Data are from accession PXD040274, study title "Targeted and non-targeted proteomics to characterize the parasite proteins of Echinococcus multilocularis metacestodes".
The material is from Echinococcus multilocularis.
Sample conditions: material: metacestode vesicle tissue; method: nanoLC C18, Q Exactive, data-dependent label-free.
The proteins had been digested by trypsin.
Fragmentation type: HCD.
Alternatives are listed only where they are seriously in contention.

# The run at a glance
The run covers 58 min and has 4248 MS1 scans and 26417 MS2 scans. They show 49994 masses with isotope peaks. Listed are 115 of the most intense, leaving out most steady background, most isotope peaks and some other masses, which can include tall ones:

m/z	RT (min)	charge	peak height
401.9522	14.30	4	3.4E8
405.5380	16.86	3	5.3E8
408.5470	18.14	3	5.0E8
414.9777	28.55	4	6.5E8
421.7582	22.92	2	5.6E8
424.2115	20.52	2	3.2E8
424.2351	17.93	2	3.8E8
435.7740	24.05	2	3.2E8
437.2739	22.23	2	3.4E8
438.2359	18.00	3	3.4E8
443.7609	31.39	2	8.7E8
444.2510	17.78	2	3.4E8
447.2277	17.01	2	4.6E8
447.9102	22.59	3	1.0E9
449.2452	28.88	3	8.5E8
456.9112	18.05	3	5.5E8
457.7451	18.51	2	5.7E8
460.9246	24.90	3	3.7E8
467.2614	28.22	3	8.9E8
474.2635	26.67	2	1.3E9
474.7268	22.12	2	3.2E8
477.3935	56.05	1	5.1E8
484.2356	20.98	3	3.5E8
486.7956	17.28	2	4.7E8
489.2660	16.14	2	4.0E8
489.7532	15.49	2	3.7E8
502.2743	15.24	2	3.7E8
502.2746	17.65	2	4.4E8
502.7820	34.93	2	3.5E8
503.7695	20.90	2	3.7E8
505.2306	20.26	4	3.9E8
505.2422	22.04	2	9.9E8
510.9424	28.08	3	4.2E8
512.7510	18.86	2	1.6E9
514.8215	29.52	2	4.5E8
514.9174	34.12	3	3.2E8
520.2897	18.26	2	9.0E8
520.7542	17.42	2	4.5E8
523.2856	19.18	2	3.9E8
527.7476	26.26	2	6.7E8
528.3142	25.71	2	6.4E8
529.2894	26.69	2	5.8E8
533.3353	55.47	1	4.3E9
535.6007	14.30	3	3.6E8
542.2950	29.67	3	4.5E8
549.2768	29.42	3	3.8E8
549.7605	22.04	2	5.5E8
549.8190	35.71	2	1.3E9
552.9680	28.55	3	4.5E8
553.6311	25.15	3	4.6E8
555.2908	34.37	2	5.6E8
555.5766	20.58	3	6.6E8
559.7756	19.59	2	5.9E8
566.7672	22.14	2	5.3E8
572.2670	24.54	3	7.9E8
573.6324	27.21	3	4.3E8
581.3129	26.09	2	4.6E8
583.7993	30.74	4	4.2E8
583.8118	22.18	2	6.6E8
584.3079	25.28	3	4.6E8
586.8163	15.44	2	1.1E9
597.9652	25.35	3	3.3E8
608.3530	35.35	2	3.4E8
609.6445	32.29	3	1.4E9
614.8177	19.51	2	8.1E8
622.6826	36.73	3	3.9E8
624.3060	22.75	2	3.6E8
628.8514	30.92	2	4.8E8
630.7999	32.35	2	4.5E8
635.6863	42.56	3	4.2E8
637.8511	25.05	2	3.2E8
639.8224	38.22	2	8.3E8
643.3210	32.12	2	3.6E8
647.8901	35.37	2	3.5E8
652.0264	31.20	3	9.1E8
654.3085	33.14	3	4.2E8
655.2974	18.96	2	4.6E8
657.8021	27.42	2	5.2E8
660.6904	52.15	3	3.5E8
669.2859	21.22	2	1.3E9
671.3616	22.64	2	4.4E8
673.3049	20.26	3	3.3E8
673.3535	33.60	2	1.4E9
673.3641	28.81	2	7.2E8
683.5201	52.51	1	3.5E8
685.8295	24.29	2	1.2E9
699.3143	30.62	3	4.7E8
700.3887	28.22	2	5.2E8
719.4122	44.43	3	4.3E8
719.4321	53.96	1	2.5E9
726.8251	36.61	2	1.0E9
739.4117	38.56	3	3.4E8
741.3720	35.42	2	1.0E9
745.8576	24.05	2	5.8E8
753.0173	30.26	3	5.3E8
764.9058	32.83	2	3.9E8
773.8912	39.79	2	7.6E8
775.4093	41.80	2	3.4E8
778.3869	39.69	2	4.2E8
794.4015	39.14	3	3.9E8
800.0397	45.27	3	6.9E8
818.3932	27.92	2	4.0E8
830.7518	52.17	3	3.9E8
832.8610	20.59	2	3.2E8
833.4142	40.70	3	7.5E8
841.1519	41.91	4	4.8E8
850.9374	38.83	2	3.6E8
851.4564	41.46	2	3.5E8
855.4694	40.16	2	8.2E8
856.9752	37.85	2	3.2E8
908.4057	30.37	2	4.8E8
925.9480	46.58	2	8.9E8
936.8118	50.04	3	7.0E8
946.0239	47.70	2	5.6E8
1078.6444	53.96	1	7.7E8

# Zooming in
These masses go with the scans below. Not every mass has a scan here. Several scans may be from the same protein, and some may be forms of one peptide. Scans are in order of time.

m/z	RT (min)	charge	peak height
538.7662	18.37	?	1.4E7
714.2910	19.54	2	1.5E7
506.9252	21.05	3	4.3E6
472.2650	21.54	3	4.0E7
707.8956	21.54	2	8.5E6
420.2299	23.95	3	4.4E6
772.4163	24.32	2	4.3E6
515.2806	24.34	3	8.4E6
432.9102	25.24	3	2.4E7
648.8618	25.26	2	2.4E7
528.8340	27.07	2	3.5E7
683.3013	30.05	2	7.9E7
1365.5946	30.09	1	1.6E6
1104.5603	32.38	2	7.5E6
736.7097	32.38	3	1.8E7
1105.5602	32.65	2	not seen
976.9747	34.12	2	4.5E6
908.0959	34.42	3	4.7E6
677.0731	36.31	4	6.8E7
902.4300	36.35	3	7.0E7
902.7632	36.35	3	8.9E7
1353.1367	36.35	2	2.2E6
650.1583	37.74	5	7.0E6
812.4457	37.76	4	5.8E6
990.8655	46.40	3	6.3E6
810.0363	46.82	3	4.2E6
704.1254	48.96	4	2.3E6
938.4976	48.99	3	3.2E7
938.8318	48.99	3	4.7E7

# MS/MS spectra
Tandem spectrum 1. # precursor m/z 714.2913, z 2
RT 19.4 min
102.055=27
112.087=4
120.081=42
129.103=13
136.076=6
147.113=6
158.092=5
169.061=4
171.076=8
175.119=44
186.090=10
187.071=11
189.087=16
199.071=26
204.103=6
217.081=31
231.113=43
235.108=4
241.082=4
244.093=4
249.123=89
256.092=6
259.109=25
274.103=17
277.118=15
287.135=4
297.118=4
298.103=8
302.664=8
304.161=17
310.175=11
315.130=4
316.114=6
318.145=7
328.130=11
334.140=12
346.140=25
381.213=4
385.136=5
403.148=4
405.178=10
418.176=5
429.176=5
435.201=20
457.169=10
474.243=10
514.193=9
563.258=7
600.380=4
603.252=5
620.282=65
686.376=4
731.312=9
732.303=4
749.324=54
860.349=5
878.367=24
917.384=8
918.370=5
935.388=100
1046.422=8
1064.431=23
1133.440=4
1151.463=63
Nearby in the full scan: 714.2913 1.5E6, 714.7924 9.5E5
Candidates:
1. EFSEGEEGQMER: 99%
Protein: T-complex protein 1 subunit theta (EmuJ_000683800, A0A068YAT9)
Peak labels: a(1) = 102.055; Imm-R-NH3 = 112.087; Imm-F = 120.081; y(1)-NH3 = 158.092; int EG-H2O = 169.061; y(1) = 175.119; int EG = 187.071; int SE-CO = 189.087; int SE-H2O = 199.071; int SE = 217.081; int FS = 235.108; a(2) = 249.123; int SEG-H2O = 256.092; b(2)-H2O = 259.109; int SEG = 274.103; b(2) = 277.118; y(2)-NH3 = 287.135; int EGQ-H2O = 297.118; int EGE-H2O = 298.103; y(2) = 304.161; int EGQ = 315.130; int EGE = 316.114; b(3)-H2O = 346.140; int SEGE = 403.148; y(3)-NH3 = 418.176; y(3) = 435.201; y(4) = 563.258; y(5)-NH3 = 603.252; y(5) = 620.282; y(6)-H2O = 731.312; y(6)-NH3 = 732.303; y(6) = 749.324; y(7)-H2O = 860.349; y(7) = 878.367; y(8)-H2O = 917.384; y(8)-NH3 = 918.370; y(8) = 935.388; y(9)-H2O = 1046.422; y(9) = 1064.431; y(10) = 1151.463

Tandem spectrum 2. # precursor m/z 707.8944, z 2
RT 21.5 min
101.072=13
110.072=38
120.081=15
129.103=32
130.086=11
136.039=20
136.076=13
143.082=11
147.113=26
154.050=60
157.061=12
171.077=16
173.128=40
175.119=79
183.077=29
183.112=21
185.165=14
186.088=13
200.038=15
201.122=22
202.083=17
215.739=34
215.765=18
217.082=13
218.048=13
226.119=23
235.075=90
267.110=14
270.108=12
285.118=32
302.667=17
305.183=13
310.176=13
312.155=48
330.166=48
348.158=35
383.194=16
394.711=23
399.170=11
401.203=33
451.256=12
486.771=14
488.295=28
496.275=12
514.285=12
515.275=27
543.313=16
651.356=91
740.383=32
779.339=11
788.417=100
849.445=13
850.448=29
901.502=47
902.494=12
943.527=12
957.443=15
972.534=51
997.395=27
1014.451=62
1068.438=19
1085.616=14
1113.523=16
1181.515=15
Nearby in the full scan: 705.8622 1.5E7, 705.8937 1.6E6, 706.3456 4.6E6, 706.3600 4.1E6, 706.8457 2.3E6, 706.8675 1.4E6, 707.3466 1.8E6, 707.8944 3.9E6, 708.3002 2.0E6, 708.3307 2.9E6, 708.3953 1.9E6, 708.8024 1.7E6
Candidates:
1. ISELALHYANKR: 99%
Protein: T-complex protein 1 subunit theta (EmuJ_000683800, A0A068YAT9)
Peak labels: Imm-H = 110.072; Imm-Y = 136.076; a(2) = 173.128; y(1) = 175.119; b(2)-H2O = 183.112; int AN = 186.088; b(2) = 201.122; int SE = 217.082; b(3)-H2O = 312.155; b(3) = 330.166; y(6)++ = 394.711; int SELA = 401.203; y(7)++ = 451.256; y(8)++ = 486.771; y(4) = 488.295; b(5)-H2O = 496.275; b(5) = 514.285; y(9)++ = 543.313; y(5) = 651.356; y(6) = 788.417; y(7) = 901.502; y(8) = 972.534; y(9) = 1085.616
Probably mixed in: NSTVGGC(+57.02)PQPGWR [z=2] - b(2) = 202.083; y(4) = 515.275; y(6) = 740.383; y(9) = 1014.451; y(10) = 1113.523

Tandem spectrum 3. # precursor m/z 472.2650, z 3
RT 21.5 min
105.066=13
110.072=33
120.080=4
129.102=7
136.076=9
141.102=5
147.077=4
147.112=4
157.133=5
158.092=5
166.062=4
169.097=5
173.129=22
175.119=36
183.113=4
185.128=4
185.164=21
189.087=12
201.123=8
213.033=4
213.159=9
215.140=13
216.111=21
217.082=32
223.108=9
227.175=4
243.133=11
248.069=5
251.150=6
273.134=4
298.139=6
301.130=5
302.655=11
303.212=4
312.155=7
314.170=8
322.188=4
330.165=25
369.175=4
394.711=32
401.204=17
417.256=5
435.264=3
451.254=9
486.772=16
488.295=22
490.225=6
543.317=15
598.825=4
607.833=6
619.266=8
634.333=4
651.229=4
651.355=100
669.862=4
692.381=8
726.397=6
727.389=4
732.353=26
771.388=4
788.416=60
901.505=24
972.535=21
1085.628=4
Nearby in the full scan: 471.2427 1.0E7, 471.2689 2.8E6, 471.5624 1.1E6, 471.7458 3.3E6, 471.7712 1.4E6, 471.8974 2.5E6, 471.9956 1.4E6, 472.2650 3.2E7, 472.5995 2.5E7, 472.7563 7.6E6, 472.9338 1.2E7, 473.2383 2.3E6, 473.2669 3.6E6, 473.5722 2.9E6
Same neutral mass as scan 2, at another charge and at about the same time. Shared peaks include scan 2's y(6), y(6)++, y(7), y(7)++, y(8), y(8)++, y(9) and y(9)++.
Candidates:
1. ISELALHYANKR: 99%
Protein: T-complex protein 1 subunit theta (EmuJ_000683800, A0A068YAT9)
Peak labels: Imm-H = 110.072; Imm-Y = 136.076; int LA-CO = 157.133; y(1)-NH3 = 158.092; a(2) = 173.129; y(1) = 175.119; b(2)-H2O = 183.113; int LA = 185.128; int SE-CO = 189.087; b(2) = 201.123; int EL-CO = 215.140; int SE = 217.082; int EL = 243.133; int LH = 251.150; int HY-CO = 273.134; int HY = 301.130; y(2) = 303.212; b(3)-H2O = 312.155; int ELA = 314.170; int ALH = 322.188; b(3) = 330.165; y(6)++ = 394.711; int SELA = 401.204; y(3) = 417.256; y(7)++ = 451.254; y(8)++ = 486.772; y(4) = 488.295; y(9)++ = 543.317; y(10)-H2O++ = 598.825; y(10)++ = 607.833; y(5)-NH3 = 634.333; y(5) = 651.355; y(6)-NH3 = 771.388; y(6) = 788.416; y(7) = 901.505; y(8) = 972.535; y(9) = 1085.628

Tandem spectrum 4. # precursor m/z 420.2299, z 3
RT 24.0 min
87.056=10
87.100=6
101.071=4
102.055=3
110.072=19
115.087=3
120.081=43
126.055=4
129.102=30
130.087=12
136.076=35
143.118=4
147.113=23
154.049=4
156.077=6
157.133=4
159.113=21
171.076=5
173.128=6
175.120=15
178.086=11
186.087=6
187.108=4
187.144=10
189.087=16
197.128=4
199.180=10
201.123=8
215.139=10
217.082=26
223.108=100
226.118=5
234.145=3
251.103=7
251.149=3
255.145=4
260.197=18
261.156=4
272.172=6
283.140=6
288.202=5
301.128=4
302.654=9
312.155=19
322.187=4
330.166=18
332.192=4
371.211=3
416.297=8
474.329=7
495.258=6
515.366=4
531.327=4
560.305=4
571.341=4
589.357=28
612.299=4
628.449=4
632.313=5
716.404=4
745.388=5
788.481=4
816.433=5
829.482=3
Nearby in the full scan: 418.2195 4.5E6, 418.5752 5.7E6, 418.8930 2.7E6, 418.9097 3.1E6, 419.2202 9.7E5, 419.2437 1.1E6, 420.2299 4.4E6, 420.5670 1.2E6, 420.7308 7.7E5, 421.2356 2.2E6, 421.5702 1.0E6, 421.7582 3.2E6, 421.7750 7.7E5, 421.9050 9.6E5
Compared with scan 3, this peptide measures about 156.11 Da lighter. Recurring here: that scan's b(2) and b(3). Moved by the same mass: scan 3's y(3) to 261.156 (y(2) here), y(4) to 332.192 (y(3) here), y(5) to 495.258 (y(4) here), y(6) to 632.313 (y(5) here), y(8) to 816.433 (y(7) here).
Candidates:
1. ISELALHYANK: 99%
Protein: T-complex protein 1 subunit theta (EmuJ_000683800, A0A068YAT9)
Peak labels: Imm-N = 87.056; Imm-E = 102.055; Imm-H = 110.072; y(1)-H2O = 129.102; y(1)-NH3 = 130.087; Imm-Y = 136.076; y(1) = 147.113; a(2) = 173.128; b(2) = 201.123; y(2) = 261.156; b(3)-H2O = 312.155; int ALH = 322.187; b(3) = 330.166; y(3) = 332.192; y(4) = 495.258; y(5) = 632.313; y(7) = 816.433

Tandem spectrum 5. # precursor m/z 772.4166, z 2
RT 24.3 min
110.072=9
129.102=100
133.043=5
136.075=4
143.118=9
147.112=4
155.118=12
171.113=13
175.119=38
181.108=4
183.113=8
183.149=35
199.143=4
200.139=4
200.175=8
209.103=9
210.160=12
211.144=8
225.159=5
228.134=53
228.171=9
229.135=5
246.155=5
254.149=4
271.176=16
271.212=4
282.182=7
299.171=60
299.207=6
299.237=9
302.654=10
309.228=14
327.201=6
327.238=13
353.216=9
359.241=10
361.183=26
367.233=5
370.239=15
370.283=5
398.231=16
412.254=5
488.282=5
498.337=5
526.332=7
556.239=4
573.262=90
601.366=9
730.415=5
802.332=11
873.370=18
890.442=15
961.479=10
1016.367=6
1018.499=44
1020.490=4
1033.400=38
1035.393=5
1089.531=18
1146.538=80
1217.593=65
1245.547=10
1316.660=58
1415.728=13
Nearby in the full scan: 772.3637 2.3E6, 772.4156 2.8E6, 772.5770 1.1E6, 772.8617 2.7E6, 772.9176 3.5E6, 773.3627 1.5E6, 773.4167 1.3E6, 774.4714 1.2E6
Candidates:
1. KVVAGAGAC(+57.02)EIELAR: 99%
Protein: T-complex protein 1 subunit theta (EmuJ_000683800, A0A068YAT9)
Peak labels: Imm-C(cam) = 133.043; y(1) = 175.119; a(2) = 200.175; b(2)-H2O = 210.160; b(2)-NH3 = 211.144; b(2) = 228.171; y(2) = 246.155; b(3)-H2O = 309.228; int VVAG = 327.201; b(3) = 327.238; y(3) = 359.241; y(4) = 488.282; a(6) = 498.337; b(6) = 526.332; y(5) = 601.366; y(6) = 730.415; y(7) = 890.442; y(8) = 961.479; y(9) = 1018.499; y(10) = 1089.531; y(12) = 1217.593; y(13) = 1316.660; y(14) = 1415.728
Probably mixed in: AGVAVIC(+57.02)ANDPDADR [z=2] - b(3) = 228.134; b(4) = 299.171; y(3) = 361.183; y(5) = 573.262; y(7) = 802.332; y(8) = 873.370; y(9) = 1033.400; y(11) = 1245.547

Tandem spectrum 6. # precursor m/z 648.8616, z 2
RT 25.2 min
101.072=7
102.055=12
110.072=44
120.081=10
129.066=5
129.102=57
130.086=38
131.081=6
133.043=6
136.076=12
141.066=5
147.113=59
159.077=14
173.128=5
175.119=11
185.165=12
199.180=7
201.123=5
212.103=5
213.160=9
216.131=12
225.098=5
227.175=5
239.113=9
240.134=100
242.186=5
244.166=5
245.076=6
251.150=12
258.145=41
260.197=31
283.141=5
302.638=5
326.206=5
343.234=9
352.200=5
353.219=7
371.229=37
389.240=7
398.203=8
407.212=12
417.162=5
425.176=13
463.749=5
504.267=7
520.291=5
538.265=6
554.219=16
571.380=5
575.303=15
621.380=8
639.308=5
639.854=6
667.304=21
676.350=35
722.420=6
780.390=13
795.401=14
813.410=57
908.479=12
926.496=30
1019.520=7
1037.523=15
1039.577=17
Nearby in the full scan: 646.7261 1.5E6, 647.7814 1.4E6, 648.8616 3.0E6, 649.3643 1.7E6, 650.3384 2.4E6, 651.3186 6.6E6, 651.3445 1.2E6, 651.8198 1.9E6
Candidates:
1. GTVLLHTADELK: 99%
Protein: T-complex protein 1 subunit theta (EmuJ_000683800, A0A068YAT9)
Peak labels: Imm-E = 102.055; Imm-H = 110.072; y(1)-H2O = 129.102; y(1)-NH3 = 130.086; a(2) = 131.081; b(2)-H2O = 141.066; y(1) = 147.113; b(2) = 159.077; int TV-CO = 173.128; int VL-CO = 185.165; int LL-CO = 199.180; int TV = 201.123; int VL = 213.160; int LL = 227.175; int HT = 239.113; b(3)-H2O = 240.134; y(2)-H2O = 242.186; int DE = 245.076; int LH = 251.150; b(3) = 258.145; y(2) = 260.197; a(4) = 343.234; int LHT = 352.200; b(4)-H2O = 353.219; b(4) = 371.229; y(3) = 389.240; y(7)-H2O++ = 398.203; y(7)++ = 407.212; int TADE = 417.162; int HTAD = 425.176; y(8)++ = 463.749; y(4) = 504.267; y(9)++ = 520.291; y(5) = 575.303; b(6) = 621.380; prec-H2O++ = 639.854; y(6) = 676.350; b(7) = 722.420; y(7)-H2O = 795.401; y(7) = 813.410; b(9) = 908.479; y(8) = 926.496; b(10)-H2O = 1019.520; b(10) = 1037.523; y(9) = 1039.577

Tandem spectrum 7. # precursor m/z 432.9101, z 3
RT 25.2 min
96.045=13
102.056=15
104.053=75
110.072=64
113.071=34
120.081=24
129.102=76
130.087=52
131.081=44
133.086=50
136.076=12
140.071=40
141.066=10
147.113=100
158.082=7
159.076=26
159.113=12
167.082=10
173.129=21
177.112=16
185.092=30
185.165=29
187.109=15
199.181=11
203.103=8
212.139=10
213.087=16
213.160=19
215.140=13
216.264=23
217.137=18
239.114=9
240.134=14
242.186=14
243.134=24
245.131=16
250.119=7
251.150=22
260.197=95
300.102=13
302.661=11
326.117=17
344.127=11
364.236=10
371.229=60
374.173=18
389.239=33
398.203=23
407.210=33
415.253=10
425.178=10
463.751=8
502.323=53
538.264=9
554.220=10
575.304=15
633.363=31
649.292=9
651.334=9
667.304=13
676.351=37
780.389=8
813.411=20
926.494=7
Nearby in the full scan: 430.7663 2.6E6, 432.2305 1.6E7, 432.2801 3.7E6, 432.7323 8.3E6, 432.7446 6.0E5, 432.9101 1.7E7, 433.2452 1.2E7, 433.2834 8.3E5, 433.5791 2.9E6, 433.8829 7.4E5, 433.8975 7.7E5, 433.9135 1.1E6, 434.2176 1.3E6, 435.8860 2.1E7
The same neutral mass as scan 6, at another charge and at about the same time. The peaks in common include that scan's y(2), y(3), y(5), y(6), y(7), y(7)++, y(8) and y(8)++.
Candidates:
1. GTVLLHTADELK: 99%
Protein: T-complex protein 1 subunit theta (EmuJ_000683800, A0A068YAT9)
Peak labels: Imm-E = 102.056; Imm-H = 110.072; y(1)-H2O = 129.102; y(1)-NH3 = 130.087; a(2) = 131.081; b(2)-H2O = 141.066; y(1) = 147.113; b(2) = 159.076; int VL-CO = 185.165; int VL = 213.160; int EL-CO = 215.140; int HT = 239.114; b(3)-H2O = 240.134; y(2)-H2O = 242.186; int EL = 243.134; int LH = 251.150; y(2) = 260.197; int LLH = 364.236; b(4) = 371.229; y(3) = 389.239; y(7)-H2O++ = 398.203; y(7)++ = 407.210; int HTAD = 425.178; y(8)++ = 463.751; y(5) = 575.304; y(6) = 676.351; y(7) = 813.411; y(8) = 926.494

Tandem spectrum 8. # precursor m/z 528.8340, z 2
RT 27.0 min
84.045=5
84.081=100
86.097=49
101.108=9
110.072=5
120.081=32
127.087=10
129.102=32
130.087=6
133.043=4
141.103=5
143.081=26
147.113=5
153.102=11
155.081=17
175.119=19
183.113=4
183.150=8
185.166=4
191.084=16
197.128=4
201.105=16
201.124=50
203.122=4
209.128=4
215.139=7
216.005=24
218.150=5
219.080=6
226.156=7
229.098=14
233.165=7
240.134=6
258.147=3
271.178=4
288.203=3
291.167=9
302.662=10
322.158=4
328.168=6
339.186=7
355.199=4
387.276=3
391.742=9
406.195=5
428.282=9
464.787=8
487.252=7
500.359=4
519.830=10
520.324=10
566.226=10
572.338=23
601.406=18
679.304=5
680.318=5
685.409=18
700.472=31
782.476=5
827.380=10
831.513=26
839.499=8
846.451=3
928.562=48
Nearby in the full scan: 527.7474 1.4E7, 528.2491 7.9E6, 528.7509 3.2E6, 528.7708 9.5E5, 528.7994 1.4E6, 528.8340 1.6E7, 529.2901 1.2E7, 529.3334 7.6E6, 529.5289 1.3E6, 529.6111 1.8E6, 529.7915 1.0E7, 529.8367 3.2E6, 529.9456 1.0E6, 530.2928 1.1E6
Candidates:
1. KPMVTLVIR: 99%
Protein: T-complex protein 1 subunit theta (EmuJ_000683800, A0A068YAT9)
Peak labels: Imm-K-NH3 = 84.081; Imm-L/I = 86.097; a(1) = 101.108; y(1) = 175.119; b(2)-NH3 = 209.128; b(2) = 226.156; y(2)-NH3 = 271.178; y(2) = 288.203; int PMV = 328.168; b(3)-H2O = 339.186; y(3) = 387.276; y(8)++ = 464.787; y(4) = 500.359; prec-H2O++ = 519.830; prec-NH3++ = 520.324; y(5) = 601.406; y(6) = 700.472; y(7) = 831.513; y(8) = 928.562

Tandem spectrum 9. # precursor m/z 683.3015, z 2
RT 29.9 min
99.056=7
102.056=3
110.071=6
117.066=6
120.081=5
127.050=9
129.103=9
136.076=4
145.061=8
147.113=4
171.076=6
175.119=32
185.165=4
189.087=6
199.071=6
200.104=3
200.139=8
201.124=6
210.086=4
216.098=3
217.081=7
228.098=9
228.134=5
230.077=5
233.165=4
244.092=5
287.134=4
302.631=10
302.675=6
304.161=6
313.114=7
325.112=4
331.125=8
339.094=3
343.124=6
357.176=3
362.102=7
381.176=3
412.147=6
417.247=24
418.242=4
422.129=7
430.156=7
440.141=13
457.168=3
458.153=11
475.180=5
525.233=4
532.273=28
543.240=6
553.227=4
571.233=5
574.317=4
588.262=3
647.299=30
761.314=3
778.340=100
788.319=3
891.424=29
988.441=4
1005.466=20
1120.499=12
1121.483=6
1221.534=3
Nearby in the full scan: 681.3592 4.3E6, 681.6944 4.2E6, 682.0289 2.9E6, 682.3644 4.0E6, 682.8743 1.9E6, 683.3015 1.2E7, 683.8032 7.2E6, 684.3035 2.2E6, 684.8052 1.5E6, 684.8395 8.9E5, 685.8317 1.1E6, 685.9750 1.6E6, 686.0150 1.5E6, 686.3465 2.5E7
Candidates:
1. GSTDNIMDDIER: 99%
Protein: T-complex protein 1 subunit theta (EmuJ_000683800, A0A068YAT9)
Peak labels: Imm-E = 102.056; a(2) = 117.066; b(2)-H2O = 127.050; b(2) = 145.061; int ST-H2O = 171.076; y(1) = 175.119; int ST = 189.087; int TD-H2O = 199.071; int NI-CO = 200.139; int TD = 217.081; b(3)-H2O = 228.098; int NI = 228.134; int DN = 230.077; y(2)-NH3 = 287.134; y(2) = 304.161; int TDN-H2O = 313.114; int TDN = 331.125; b(4)-H2O = 343.124; int MDD = 362.102; y(3) = 417.247; b(5)-H2O = 457.168; b(5)-NH3 = 458.153; b(5) = 475.180; y(4) = 532.273; b(6)-NH3 = 571.233; b(6) = 588.262; y(5) = 647.299; y(6)-NH3 = 761.314; y(6) = 778.340; y(7) = 891.424; y(8)-NH3 = 988.441; y(8) = 1005.466; y(9) = 1120.499; y(10) = 1221.534

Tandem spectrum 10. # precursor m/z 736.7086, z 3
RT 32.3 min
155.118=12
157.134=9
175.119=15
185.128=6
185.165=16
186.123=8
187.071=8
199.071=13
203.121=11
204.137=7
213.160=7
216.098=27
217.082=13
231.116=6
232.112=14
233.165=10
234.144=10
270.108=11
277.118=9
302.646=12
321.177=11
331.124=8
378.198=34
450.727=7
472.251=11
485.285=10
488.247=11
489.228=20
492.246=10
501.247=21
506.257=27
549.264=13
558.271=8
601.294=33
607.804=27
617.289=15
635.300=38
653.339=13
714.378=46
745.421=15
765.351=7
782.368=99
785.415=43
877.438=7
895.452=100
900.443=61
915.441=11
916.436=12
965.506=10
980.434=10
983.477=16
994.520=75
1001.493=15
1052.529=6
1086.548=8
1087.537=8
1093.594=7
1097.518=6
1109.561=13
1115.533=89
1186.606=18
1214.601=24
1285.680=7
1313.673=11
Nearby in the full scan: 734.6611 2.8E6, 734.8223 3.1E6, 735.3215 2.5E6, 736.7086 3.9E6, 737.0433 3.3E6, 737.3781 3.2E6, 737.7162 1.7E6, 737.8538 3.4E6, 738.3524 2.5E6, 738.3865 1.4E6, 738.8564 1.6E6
Candidates:
1. VRTDEIADTNVVIFEQGSSK: 99%
Protein: T-complex protein 1 subunit theta (EmuJ_000683800, A0A068YAT9)
Peak labels: int IA-CO = 157.134; int IA = 185.128; int VI-CO = 185.165; int AD = 187.071; int TD-H2O = 199.071; int VI = 213.160; int TN = 216.098; int TD = 217.082; y(2) = 234.144; int FE = 277.118; y(3) = 321.177; int DTN = 331.124; y(4) = 378.198; b(8)++ = 450.727; b(4) = 472.251; y(5)-H2O = 488.247; y(5)-NH3 = 489.228; b(9)-H2O++ = 492.246; b(9)++ = 501.247; y(5) = 506.257; b(10)-H2O++ = 549.264; b(10)++ = 558.271; b(5) = 601.294; b(11)++ = 607.804; y(6)-H2O = 617.289; y(6) = 635.300; b(6) = 714.378; y(7) = 782.368; b(7) = 785.415; y(8)-H2O = 877.438; y(8) = 895.452; b(8) = 900.443; b(9)-H2O = 983.477; y(9) = 994.520; b(9) = 1001.493; a(10) = 1087.537; y(10) = 1093.594; b(10)-H2O = 1097.518; b(10) = 1115.533; a(11) = 1186.606; b(11) = 1214.601; a(12) = 1285.680; b(12) = 1313.673

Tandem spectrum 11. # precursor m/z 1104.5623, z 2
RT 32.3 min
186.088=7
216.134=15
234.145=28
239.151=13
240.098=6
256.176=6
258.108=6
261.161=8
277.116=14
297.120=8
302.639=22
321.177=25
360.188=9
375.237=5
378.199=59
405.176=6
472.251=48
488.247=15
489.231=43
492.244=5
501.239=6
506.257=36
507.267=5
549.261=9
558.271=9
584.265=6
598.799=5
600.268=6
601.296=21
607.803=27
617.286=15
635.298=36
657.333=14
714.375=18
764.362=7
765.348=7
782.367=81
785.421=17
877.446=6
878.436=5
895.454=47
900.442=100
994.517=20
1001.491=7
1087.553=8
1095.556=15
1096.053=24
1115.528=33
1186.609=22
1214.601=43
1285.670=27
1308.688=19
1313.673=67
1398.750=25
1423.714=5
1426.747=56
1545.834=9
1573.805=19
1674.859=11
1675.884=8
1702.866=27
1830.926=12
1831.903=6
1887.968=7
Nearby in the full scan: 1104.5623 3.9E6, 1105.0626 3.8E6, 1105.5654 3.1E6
The same neutral mass as scan 10, in a different charge state and at about the same time. The peaks in common include scan 10's y(2), y(3), y(4), y(5), y(6), y(7), y(8) and y(9).
Candidates:
1. VRTDEIADTNVVIFEQGSSK: 99%
Protein: T-complex protein 1 subunit theta (EmuJ_000683800, A0A068YAT9)
Peak labels: int QG = 186.088; y(2)-H2O = 216.134; y(2) = 234.145; b(2)-NH3 = 239.151; int EQ-H2O = 240.098; b(2) = 256.176; int EQ = 258.108; int IF = 261.161; int FE = 277.116; y(3) = 321.177; y(4)-H2O = 360.188; y(4) = 378.199; int FEQ = 405.176; b(4) = 472.251; y(5)-H2O = 488.247; y(5)-NH3 = 489.231; y(5) = 506.257; b(10)-H2O++ = 549.261; b(10)++ = 558.271; b(5)-NH3 = 584.265; b(11)-H2O++ = 598.799; b(5) = 601.296; b(11)++ = 607.803; y(6)-H2O = 617.286; y(6) = 635.298; b(12)++ = 657.333; b(6) = 714.375; y(7)-H2O = 764.362; y(7)-NH3 = 765.348; y(7) = 782.367; b(7) = 785.421; y(8)-H2O = 877.446; y(8)-NH3 = 878.436; y(8) = 895.454; b(8) = 900.442; y(9) = 994.517; b(9) = 1001.491; prec-H2O++ = 1095.556; prec-NH3++ = 1096.053; b(10) = 1115.528; a(11) = 1186.609; b(11) = 1214.601; a(12) = 1285.670; y(12) = 1308.688; b(12) = 1313.673; a(13) = 1398.750; y(13) = 1423.714; b(13) = 1426.747; a(14) = 1545.834; b(14) = 1573.805; b(15) = 1702.866; b(16) = 1830.926; b(17) = 1887.968

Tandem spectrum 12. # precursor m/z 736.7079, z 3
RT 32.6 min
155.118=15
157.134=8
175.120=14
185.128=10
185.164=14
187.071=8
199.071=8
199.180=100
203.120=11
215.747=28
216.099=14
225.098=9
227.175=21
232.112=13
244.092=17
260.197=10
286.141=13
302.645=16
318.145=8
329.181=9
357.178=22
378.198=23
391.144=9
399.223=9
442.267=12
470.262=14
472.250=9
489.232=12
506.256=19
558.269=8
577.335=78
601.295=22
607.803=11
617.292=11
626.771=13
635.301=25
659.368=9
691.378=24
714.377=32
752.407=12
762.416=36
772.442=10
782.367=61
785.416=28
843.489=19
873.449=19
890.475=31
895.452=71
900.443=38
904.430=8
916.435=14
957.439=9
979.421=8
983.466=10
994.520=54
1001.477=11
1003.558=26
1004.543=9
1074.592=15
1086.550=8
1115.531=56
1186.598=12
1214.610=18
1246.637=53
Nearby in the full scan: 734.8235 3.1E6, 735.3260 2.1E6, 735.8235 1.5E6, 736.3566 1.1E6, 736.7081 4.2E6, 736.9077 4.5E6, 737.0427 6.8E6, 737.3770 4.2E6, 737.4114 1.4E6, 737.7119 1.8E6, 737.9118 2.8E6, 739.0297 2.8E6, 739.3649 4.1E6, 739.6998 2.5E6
Same precursor as scan 10 and at about the same time. The peaks in common include scan 10's b(11), b(11)++, y(4), y(5), y(6), y(7), y(8) and y(9).
Candidates:
1. VRTDEIADTNVVIFEQGSSK: 99%
Protein: T-complex protein 1 subunit theta (EmuJ_000683800, A0A068YAT9)
Peak labels: y(4) = 378.198; b(4) = 472.250; y(5)-NH3 = 489.232; y(5) = 506.256; b(10)++ = 558.269; b(5) = 601.295; b(11)++ = 607.803; y(6)-H2O = 617.292; y(6) = 635.301; b(6) = 714.377; y(7) = 782.367; b(7) = 785.416; y(8) = 895.452; b(8) = 900.443; y(9) = 994.520; b(10) = 1115.531; a(11) = 1186.598; b(11) = 1214.610

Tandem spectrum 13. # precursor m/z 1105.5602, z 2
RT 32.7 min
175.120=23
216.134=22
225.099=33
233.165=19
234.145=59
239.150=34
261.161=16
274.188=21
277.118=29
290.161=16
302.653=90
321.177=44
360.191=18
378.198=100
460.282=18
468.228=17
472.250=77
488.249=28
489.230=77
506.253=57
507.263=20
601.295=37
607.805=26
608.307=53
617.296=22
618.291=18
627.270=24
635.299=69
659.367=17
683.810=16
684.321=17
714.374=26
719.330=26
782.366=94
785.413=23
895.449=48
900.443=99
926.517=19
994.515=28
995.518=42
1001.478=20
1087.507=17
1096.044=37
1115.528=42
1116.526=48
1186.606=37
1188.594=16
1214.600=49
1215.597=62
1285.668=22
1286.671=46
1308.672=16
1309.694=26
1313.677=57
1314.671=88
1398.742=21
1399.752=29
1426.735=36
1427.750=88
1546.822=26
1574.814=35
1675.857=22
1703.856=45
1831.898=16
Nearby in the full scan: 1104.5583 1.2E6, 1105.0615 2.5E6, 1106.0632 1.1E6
Candidates:
1. VRTDEIADTNVVIFEQGSSK at M+2: 95%
Protein: T-complex protein 1 subunit theta (EmuJ_000683800, A0A068YAT9)
Peak labels: y(2)-H2O = 216.134; int IF-CO = 233.165; y(2) = 234.145; b(2)-NH3 = 239.150; int IF = 261.161; int FE = 277.118; y(3) = 321.177; y(4)-H2O = 360.191; y(4) = 378.198; b(4) = 472.250; y(5)-H2O = 488.249; y(5)-NH3 = 489.230; y(5) = 506.253; b(5) = 601.295; b(11)++ = 607.805; b(11)++ isotope = 608.307; y(6)-H2O = 617.296; y(6) = 635.299; b(6) = 714.374; y(7) = 782.366; b(7) = 785.413; y(8) = 895.449; b(8) = 900.443; y(9) = 994.515; y(9) isotope = 995.518; b(9) = 1001.478; prec-NH3++ = 1096.044; b(10) = 1115.528; b(10) isotope = 1116.526; a(11) = 1186.606; b(11) = 1214.600; b(11) isotope = 1215.597; a(12) = 1285.668; a(12) isotope = 1286.671; y(12) = 1308.672; b(12) = 1313.677; b(12) isotope = 1314.671; b(13) = 1426.735; b(13) isotope = 1427.750

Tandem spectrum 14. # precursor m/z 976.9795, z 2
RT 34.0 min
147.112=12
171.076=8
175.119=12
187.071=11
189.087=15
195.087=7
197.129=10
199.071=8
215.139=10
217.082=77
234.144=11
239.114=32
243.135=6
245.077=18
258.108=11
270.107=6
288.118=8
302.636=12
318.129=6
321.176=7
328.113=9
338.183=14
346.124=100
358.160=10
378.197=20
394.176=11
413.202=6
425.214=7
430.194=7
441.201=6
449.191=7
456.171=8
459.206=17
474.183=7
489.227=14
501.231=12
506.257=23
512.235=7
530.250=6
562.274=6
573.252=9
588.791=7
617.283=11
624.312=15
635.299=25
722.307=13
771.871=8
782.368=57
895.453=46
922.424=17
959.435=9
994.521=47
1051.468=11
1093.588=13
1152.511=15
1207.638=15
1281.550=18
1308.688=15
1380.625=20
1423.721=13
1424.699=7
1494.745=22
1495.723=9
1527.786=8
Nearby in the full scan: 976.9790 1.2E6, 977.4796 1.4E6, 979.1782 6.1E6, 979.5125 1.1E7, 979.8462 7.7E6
Relative to scan 12, the neutral mass is about 255.16 Da lighter. Shared peaks include that scan's y(4), y(5), y(6), y(7), y(8) and y(9). Shifted by that mass: that scan's b(7) to 530.250 (b(5) here), b(11) to 959.435 (b(9) here).
Candidates:
1. TDEIADTNVVIFEQGSSK: 99%
Protein: T-complex protein 1 subunit theta (EmuJ_000683800, A0A068YAT9)
Peak labels: y(1) = 147.112; int AD = 187.071; a(2) = 189.087; b(2)-H2O = 199.071; int EI-CO = 215.139; b(2) = 217.082; y(2) = 234.144; int EI = 243.135; int DE = 245.077; int EQ = 258.108; int ADT-H2O = 270.107; int ADT = 288.118; a(3) = 318.129; y(3) = 321.176; b(3)-H2O = 328.113; b(3) = 346.124; int DEI = 358.160; y(4) = 378.197; int DTNV = 430.194; b(4)-H2O = 441.201; b(4) = 459.206; y(5)-NH3 = 489.227; y(5) = 506.257; b(5)-H2O = 512.235; b(5) = 530.250; y(6)-H2O = 617.283; y(6) = 635.299; y(7) = 782.368; y(8) = 895.453; b(9) = 959.435; y(9) = 994.521; y(10) = 1093.588; y(11) = 1207.638; y(12) = 1308.688; y(13) = 1423.721; y(14) = 1494.745

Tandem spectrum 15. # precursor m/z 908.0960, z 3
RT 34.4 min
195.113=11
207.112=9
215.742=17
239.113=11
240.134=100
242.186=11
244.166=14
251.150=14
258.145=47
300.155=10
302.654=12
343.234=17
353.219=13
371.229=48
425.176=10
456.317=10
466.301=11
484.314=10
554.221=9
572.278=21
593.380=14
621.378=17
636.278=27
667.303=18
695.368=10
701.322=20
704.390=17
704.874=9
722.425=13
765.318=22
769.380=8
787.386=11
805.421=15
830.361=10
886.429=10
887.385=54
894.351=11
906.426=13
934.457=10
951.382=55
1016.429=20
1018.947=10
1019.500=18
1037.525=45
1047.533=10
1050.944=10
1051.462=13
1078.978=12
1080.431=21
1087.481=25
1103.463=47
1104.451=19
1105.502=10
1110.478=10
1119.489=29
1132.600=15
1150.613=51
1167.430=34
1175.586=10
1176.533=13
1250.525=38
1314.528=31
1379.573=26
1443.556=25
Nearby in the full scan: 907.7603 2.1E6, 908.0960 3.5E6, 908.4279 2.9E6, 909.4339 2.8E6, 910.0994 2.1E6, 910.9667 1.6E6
Candidates:
1. GTVLLHTADELKEFSEGEEGQM(+15.99)ER at M+1: 99%
Protein: T-complex protein 1 subunit theta (EmuJ_000683800, A0A068YAT9)
Peak labels: int HT = 239.113; b(3)-H2O = 240.134; int LK = 242.186; int LH = 251.150; b(3) = 258.145; a(4) = 343.234; b(4)-H2O = 353.219; b(4) = 371.229; int HTAD = 425.176; a(5) = 456.317; b(5)-H2O = 466.301; b(5) = 484.314; y(5)-CH4SO = 572.278; a(6) = 593.380; b(6) = 621.378; y(5) = 636.278; b(13)-H2O++ = 695.368; y(6)-CH4SO = 701.322; b(13)++ = 704.390; b(7) = 722.425; y(6) = 765.318; y(7)-CH4SO = 830.361; prec-CH4SO+++ = 886.429; y(8)-CH4SO = 887.385; y(7) = 894.351; y(8) = 951.382; y(9)-CH4SO = 1016.429; b(10)-H2O = 1019.500; b(10) = 1037.525; y(18)++ = 1050.944; y(9) = 1080.431; y(19)-CH4SO++ = 1087.481; y(10)-CH4SO = 1103.463; y(19)-H2O++ = 1110.478; y(19)++ = 1119.489; b(11)-H2O = 1132.600; b(11) = 1150.613; y(11)-CH4SO = 1250.525; y(11) = 1314.528; y(12)-CH4SO = 1379.573; y(12) = 1443.556

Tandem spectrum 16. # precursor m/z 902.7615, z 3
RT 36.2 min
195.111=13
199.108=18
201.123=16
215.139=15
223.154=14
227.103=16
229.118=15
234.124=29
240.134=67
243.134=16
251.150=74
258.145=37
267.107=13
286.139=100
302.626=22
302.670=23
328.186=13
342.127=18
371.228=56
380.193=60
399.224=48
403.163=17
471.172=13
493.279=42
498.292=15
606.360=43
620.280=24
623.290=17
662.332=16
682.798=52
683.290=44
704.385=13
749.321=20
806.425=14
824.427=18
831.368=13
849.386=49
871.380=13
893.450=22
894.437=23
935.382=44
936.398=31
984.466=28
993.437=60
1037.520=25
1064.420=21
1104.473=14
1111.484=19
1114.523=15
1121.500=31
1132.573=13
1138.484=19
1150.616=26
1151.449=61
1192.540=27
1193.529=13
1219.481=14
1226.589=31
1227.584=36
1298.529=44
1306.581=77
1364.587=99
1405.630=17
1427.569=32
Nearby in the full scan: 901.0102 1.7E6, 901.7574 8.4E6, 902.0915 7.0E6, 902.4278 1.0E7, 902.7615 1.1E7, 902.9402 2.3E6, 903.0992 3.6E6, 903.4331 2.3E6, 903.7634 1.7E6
Candidates:
1. GTVLLHTADELKEFSEGEEGQMER at M+1: 99%
Protein: T-complex protein 1 subunit theta (EmuJ_000683800, A0A068YAT9)
Peak labels: b(3)-H2O = 240.134; b(3) = 258.145; b(4) = 371.228; y(5) = 620.280; b(13)++ = 704.385; y(6) = 749.321; y(8) = 935.382; b(10) = 1037.520; y(9) = 1064.420; y(19)++ = 1111.484; b(11) = 1150.616; y(10) = 1151.449; b(22)-H2O++ = 1192.540; y(11) = 1298.529; y(12) = 1427.569

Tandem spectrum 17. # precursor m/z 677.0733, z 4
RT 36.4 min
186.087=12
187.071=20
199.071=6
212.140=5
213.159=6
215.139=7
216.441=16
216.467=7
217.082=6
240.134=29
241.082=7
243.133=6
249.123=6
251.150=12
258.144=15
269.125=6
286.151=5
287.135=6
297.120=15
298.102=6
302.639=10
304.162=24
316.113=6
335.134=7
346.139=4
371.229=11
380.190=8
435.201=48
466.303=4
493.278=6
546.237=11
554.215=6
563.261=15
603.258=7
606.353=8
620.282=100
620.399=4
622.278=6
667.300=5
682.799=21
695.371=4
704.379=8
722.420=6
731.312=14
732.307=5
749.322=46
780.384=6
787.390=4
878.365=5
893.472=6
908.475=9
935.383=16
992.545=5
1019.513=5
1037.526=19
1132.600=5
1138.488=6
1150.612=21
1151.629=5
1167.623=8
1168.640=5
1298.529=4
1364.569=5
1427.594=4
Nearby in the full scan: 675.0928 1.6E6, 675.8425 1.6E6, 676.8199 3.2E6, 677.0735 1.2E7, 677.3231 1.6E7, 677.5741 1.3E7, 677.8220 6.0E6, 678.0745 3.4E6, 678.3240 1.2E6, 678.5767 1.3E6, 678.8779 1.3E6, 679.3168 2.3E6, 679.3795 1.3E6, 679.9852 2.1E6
Relative to scan 1, this peptide measures about 1277.70 Da heavier. Recurring here: that scan's y(2), y(3), y(4), y(5), y(6), y(7) and y(8).
Candidates:
1. GTVLLHTADELKEFSEGEEGQMER: 99%
Protein: T-complex protein 1 subunit theta (EmuJ_000683800, A0A068YAT9)
Peak labels: int GQ = 186.087; int AD = 187.071; int SE-H2O = 199.071; int VL = 213.159; int EL-CO = 215.139; int SE = 217.082; b(3)-H2O = 240.134; int EL = 243.133; int LH = 251.150; b(3) = 258.144; y(2)-H2O = 286.151; y(2)-NH3 = 287.135; int ADE-H2O = 298.102; y(2) = 304.162; int ADE = 316.113; b(4) = 371.229; y(3) = 435.201; b(5)-H2O = 466.303; y(4)-NH3 = 546.237; y(4) = 563.261; y(5)-NH3 = 603.258; y(5) = 620.282; b(13)-H2O++ = 695.371; b(13)++ = 704.379; b(7) = 722.420; y(6)-H2O = 731.312; y(6)-NH3 = 732.307; y(6) = 749.322; y(7) = 878.365; b(9) = 908.475; y(8) = 935.383; b(10)-H2O = 1019.513; b(10) = 1037.526; b(11)-H2O = 1132.600; b(11) = 1150.612; y(11) = 1298.529

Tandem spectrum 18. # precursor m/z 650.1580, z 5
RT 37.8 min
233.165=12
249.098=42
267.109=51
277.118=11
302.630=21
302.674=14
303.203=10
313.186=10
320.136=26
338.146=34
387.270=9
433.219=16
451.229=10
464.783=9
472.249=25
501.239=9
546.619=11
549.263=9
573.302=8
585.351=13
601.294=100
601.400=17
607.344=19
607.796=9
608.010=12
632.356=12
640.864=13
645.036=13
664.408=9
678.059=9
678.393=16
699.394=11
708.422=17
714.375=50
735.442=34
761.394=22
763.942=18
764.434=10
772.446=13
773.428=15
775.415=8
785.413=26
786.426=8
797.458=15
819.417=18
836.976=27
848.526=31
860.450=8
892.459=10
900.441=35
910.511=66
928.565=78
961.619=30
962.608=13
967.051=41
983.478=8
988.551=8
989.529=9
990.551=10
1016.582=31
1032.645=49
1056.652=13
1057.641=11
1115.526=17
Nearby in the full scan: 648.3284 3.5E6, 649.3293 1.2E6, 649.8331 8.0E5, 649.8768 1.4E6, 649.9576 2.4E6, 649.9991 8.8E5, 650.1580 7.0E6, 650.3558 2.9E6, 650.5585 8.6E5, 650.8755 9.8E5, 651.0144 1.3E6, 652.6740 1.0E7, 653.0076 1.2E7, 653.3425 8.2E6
Candidates:
1. VRTDEIADTNVVIFEQGSSKKPMVTLVIR at M+1: 99%
Protein: T-complex protein 1 subunit theta (EmuJ_000683800, A0A068YAT9)
Peak labels: int FE = 277.118; int NVV = 313.186; y(3) = 387.270; y(8)++ = 464.783; b(4) = 472.249; b(9)++ = 501.239; b(10)-H2O++ = 549.263; b(5) = 601.294; y(5) = 601.400; y(16)+++ = 607.344; b(11)++ = 607.796; y(17)+++ = 645.036; y(18)+++ = 678.059; y(18)+++ isotope = 678.393; y(13)++ = 708.422; b(6) = 714.375; y(14)-NH3++ = 763.942; y(14)++ = 772.446; b(7) = 785.413; y(15)++ = 836.976; b(8) = 900.441; y(16)++ = 910.511; y(8) = 928.565; y(17)++ = 967.051; b(9)-H2O = 983.478; y(18)++ = 1016.582; y(9) = 1056.652; b(10) = 1115.526

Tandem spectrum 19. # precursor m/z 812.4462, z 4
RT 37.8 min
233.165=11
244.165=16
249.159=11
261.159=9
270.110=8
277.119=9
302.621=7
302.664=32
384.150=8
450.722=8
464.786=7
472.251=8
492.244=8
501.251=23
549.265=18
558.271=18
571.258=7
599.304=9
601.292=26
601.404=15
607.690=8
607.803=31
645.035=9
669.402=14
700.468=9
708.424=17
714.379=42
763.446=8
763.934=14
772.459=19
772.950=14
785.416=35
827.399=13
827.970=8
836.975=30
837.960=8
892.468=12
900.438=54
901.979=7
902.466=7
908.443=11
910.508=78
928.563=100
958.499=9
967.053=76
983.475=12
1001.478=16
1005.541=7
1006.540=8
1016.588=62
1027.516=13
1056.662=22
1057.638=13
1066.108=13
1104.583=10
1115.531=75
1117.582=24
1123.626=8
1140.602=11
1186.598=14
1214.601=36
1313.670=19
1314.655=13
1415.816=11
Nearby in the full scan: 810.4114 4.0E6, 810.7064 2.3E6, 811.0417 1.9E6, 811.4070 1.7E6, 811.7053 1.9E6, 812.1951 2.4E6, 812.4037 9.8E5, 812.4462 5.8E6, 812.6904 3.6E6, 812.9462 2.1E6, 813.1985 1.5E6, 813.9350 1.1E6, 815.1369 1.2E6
Candidates:
1. VRTDEIADTNVVIFEQGSSKKPMVTLVIR at M+1: 99%
Protein: T-complex protein 1 subunit theta (EmuJ_000683800, A0A068YAT9)
Peak labels: int IF-CO = 233.165; int IF = 261.159; int FE = 277.119; b(8)++ = 450.722; y(8)++ = 464.786; b(4) = 472.251; b(9)-H2O++ = 492.244; b(9)++ = 501.251; b(10)-H2O++ = 549.265; b(10)++ = 558.271; b(5) = 601.292; y(5) = 601.404; b(11)++ = 607.803; y(17)+++ = 645.035; y(6) = 700.468; y(13)++ = 708.424; b(6) = 714.379; y(14)-H2O++ = 763.446; y(14)-NH3++ = 763.934; y(14)++ = 772.459; b(7) = 785.416; y(15)-H2O++ = 827.970; y(15)++ = 836.975; b(8) = 900.438; y(16)++ = 910.508; y(8) = 928.563; y(17)++ = 967.053; b(9)-H2O = 983.475; b(9) = 1001.478; y(18)++ = 1016.588; y(9) = 1056.662; y(19)++ = 1066.108; b(10) = 1115.531; a(11) = 1186.598; b(11) = 1214.601; b(12) = 1313.670; b(24)-NH3++ = 1314.655

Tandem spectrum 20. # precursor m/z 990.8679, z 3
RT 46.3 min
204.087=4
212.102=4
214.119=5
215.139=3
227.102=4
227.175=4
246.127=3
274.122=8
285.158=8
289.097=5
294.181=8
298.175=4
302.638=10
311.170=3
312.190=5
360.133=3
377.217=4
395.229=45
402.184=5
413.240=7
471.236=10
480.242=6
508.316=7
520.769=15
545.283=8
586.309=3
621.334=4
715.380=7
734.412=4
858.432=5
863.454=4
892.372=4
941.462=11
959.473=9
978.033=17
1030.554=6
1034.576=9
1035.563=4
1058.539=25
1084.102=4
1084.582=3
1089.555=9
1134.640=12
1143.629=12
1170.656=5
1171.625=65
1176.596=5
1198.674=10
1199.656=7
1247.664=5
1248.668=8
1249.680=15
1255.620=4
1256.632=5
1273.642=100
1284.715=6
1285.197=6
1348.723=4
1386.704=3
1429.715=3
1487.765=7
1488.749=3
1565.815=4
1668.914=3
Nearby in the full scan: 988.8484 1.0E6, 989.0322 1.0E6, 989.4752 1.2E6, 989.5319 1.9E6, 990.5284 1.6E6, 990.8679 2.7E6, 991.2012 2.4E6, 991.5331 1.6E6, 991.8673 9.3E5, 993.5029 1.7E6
Candidates:
1. RLC(+57.02)QATGATVLPTLTIPSPEELGFIER at M+1: 90%
Protein: T-complex protein 1 subunit theta (EmuJ_000683800, A0A068YAT9)
Peak labels: int TL = 215.139; int PE = 227.102; int LC(+57.02)-CO = 246.127; int LC(+57.02) = 274.122; int C(+57.02)Q = 289.097; int LPT-H2O = 294.181; int IPS = 298.175; y(5)++ = 311.170; int LPT = 312.190; int C(+57.02)QA = 360.133; int IPSP = 395.229; int PTLT = 413.240; b(9)-H2O++ = 471.236; b(9)++ = 480.242; b(10)-H2O++ = 520.769; y(9)++ = 545.283; b(11)++ = 586.309; y(5) = 621.334; y(6) = 734.412; b(8) = 858.432; y(7) = 863.454; b(9)-H2O = 941.462; b(9) = 959.473; b(10) = 1058.539; y(9) = 1089.555; a(11) = 1143.629; b(11) = 1171.625; y(10) = 1176.596; y(11)-H2O = 1255.620; y(11)-NH3 = 1256.632; y(11) = 1273.642; y(12) = 1386.704; y(13) = 1487.765

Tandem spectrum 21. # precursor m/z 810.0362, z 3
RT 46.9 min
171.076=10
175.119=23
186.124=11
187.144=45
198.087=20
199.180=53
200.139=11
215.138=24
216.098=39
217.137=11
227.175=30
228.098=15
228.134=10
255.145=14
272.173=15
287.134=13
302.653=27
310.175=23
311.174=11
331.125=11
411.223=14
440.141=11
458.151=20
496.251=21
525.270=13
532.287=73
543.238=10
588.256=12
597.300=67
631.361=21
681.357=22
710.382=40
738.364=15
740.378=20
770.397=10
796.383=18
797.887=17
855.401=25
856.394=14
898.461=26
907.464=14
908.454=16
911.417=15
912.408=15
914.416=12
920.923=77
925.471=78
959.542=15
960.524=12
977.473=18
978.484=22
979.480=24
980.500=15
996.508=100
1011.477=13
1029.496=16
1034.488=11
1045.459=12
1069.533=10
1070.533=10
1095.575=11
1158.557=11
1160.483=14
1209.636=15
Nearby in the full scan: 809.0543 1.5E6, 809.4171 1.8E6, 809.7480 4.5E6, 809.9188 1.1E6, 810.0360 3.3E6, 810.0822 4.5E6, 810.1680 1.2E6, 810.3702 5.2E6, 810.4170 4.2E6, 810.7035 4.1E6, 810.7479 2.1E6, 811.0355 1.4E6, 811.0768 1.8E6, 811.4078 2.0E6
Candidates:
1. GSTDNIMDDIERAVDDGVNTYK: 99%
Protein: T-complex protein 1 subunit theta (EmuJ_000683800, A0A068YAT9)
Peak labels: b(3)-H2O = 228.098; y(2) = 310.175; int TDN = 331.125; y(3) = 411.223; b(5)-NH3 = 458.151; y(4) = 525.270; b(6) = 588.256; y(6) = 681.357; y(13)++ = 740.378; y(7) = 796.383; y(14)++ = 797.887; y(15)++ = 855.401; y(8) = 911.417; y(16)-NH3++ = 912.408; y(16)++ = 920.923; y(17)++ = 977.473; y(18)++ = 1034.488

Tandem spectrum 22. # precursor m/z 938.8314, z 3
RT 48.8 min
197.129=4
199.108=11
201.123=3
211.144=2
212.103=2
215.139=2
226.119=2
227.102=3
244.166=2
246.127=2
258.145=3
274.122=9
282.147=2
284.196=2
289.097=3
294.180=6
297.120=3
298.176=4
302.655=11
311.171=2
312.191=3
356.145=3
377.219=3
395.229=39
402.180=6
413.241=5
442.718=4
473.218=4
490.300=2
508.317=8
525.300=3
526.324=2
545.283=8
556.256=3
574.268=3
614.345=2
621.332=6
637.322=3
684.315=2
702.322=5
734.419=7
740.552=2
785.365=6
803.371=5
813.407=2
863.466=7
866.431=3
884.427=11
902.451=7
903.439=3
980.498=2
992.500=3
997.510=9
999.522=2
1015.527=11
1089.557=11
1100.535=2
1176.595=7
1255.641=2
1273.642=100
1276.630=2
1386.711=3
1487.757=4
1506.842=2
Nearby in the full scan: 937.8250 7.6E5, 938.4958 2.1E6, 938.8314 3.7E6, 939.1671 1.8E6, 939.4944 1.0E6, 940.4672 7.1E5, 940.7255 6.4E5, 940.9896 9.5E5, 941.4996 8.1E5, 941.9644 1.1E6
Candidates:
1. LC(+57.02)QATGATVLPTLTIPSPEELGFIER at M+1: 99%
Protein: T-complex protein 1 subunit theta (EmuJ_000683800, A0A068YAT9)
Peak labels: int TL-H2O = 197.129; int PT = 199.108; int TV = 201.123; int LP = 211.144; int TL = 215.139; int PE = 227.102; a(2) = 246.127; b(2) = 274.122; int PSP = 282.147; int C(+57.02)Q = 289.097; int LPT-H2O = 294.180; int IPS = 298.176; y(5)-NH3++ = 302.655; y(5)++ = 311.171; int LPT = 312.191; int PEE = 356.145; int IPSP = 395.229; b(3) = 402.180; int PTLT = 413.241; b(4) = 473.218; int PTLTI = 526.324; y(9)++ = 545.283; b(5)-H2O = 556.256; b(5) = 574.268; y(5) = 621.332; y(11)++ = 637.322; b(7)-H2O = 684.315; b(7) = 702.322; y(6) = 734.419; b(8)-H2O = 785.365; b(8) = 803.371; y(7) = 863.466; b(9)-H2O = 884.427; b(9) = 902.451; y(8) = 992.500; b(10)-H2O = 997.510; b(10) = 1015.527; y(9) = 1089.557; y(10) = 1176.595; y(11)-H2O = 1255.641; y(11) = 1273.642; y(12) = 1386.711; y(13) = 1487.757

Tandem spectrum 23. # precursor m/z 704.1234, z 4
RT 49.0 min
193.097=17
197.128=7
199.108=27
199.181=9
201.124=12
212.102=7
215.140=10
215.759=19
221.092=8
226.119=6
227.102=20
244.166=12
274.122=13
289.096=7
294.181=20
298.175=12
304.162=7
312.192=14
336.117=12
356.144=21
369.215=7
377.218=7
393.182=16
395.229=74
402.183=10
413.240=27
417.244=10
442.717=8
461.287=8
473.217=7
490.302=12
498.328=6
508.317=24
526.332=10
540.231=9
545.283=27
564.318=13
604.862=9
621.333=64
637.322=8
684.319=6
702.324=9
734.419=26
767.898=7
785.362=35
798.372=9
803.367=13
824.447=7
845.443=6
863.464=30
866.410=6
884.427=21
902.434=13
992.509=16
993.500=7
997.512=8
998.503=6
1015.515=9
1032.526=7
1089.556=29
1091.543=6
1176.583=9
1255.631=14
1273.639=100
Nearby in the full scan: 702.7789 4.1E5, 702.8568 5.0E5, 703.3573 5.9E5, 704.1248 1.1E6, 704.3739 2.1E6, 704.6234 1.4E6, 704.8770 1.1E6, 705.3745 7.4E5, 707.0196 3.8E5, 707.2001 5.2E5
Candidates:
1. LC(+57.02)QATGATVLPTLTIPSPEELGFIER: 99%
Protein: T-complex protein 1 subunit theta (EmuJ_000683800, A0A068YAT9)
Peak labels: int TL-H2O = 197.128; int PT = 199.108; int TV = 201.124; int TL = 215.140; int PE = 227.102; b(2) = 274.122; int C(+57.02)Q = 289.096; int LPT-H2O = 294.181; int IPS = 298.175; y(2) = 304.162; int LPT = 312.192; int PEE = 356.144; int IPSP = 395.229; b(3) = 402.183; int PTLT = 413.240; y(3) = 417.244; b(4) = 473.217; int PSPEE = 540.231; y(9)++ = 545.283; y(4) = 564.318; y(5) = 621.333; y(11)++ = 637.322; b(7)-H2O = 684.319; b(7) = 702.324; y(6) = 734.419; b(8)-H2O = 785.362; b(8) = 803.367; y(7)-H2O = 845.443; y(7) = 863.464; b(9)-H2O = 884.427; b(9) = 902.434; y(8) = 992.509; b(10)-H2O = 997.512; b(10)-NH3 = 998.503; b(10) = 1015.515; y(9) = 1089.556; y(10) = 1176.583; y(11)-H2O = 1255.631; y(11) = 1273.639

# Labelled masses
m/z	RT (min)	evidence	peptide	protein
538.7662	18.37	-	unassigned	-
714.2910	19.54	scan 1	EFSEGEEGQMER	T-complex protein 1 subunit theta (A0A068YAT9)
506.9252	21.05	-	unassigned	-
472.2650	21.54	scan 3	ISELALHYANKR	T-complex protein 1 subunit theta (A0A068YAT9)
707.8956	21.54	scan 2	ISELALHYANKR	T-complex protein 1 subunit theta (A0A068YAT9)
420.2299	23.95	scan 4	ISELALHYANK	T-complex protein 1 subunit theta (A0A068YAT9)
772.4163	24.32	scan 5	KVVAGAGAC(+57.02)EIELAR	T-complex protein 1 subunit theta (A0A068YAT9)
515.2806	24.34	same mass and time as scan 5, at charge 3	KVVAGAGAC(+57.02)EIELAR	T-complex protein 1 subunit theta (A0A068YAT9)
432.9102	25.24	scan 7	GTVLLHTADELK	T-complex protein 1 subunit theta (A0A068YAT9)
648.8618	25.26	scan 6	GTVLLHTADELK	T-complex protein 1 subunit theta (A0A068YAT9)
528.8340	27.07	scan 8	KPMVTLVIR	T-complex protein 1 subunit theta (A0A068YAT9)
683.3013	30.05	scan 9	GSTDNIMDDIER	T-complex protein 1 subunit theta (A0A068YAT9)
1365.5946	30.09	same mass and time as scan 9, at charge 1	GSTDNIMDDIER	T-complex protein 1 subunit theta (A0A068YAT9)
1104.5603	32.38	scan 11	VRTDEIADTNVVIFEQGSSK	T-complex protein 1 subunit theta (A0A068YAT9)
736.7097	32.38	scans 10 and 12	VRTDEIADTNVVIFEQGSSK	T-complex protein 1 subunit theta (A0A068YAT9)
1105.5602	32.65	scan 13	VRTDEIADTNVVIFEQGSSK at M+2	T-complex protein 1 subunit theta (A0A068YAT9)
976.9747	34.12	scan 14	TDEIADTNVVIFEQGSSK	T-complex protein 1 subunit theta (A0A068YAT9)
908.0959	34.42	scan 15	GTVLLHTADELKEFSEGEEGQM(+15.99)ER at M+1	T-complex protein 1 subunit theta (A0A068YAT9)
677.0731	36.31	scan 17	GTVLLHTADELKEFSEGEEGQMER	T-complex protein 1 subunit theta (A0A068YAT9)
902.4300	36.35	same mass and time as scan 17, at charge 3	GTVLLHTADELKEFSEGEEGQMER	T-complex protein 1 subunit theta (A0A068YAT9)
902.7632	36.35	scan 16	GTVLLHTADELKEFSEGEEGQMER at M+1	T-complex protein 1 subunit theta (A0A068YAT9)
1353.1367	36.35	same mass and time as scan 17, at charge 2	GTVLLHTADELKEFSEGEEGQMER	T-complex protein 1 subunit theta (A0A068YAT9)
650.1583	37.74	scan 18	VRTDEIADTNVVIFEQGSSKKPMVTLVIR at M+1	T-complex protein 1 subunit theta (A0A068YAT9)
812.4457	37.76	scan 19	VRTDEIADTNVVIFEQGSSKKPMVTLVIR at M+1	T-complex protein 1 subunit theta (A0A068YAT9)
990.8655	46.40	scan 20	RLC(+57.02)QATGATVLPTLTIPSPEELGFIER at M+1	T-complex protein 1 subunit theta (A0A068YAT9)
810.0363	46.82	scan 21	GSTDNIMDDIERAVDDGVNTYK	T-complex protein 1 subunit theta (A0A068YAT9)
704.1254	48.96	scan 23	LC(+57.02)QATGATVLPTLTIPSPEELGFIER	T-complex protein 1 subunit theta (A0A068YAT9)
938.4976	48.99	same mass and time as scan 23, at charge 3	LC(+57.02)QATGATVLPTLTIPSPEELGFIER	T-complex protein 1 subunit theta (A0A068YAT9)
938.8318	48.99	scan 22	LC(+57.02)QATGATVLPTLTIPSPEELGFIER at M+1	T-complex protein 1 subunit theta (A0A068YAT9)

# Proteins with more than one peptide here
- Scans 1, 2, 3, 4, 5, 6, 7, 8, 9, 10, 11, 12, 13, 14, 15, 16, 17, 18, 19, 20, 21, 22 and 23: 14 peptides of T-complex protein 1 subunit theta (EmuJ_000683800, A0A068YAT9). These scans cover residues 255-278, 297-308, 323-400 and 407-421 of its 545 residues.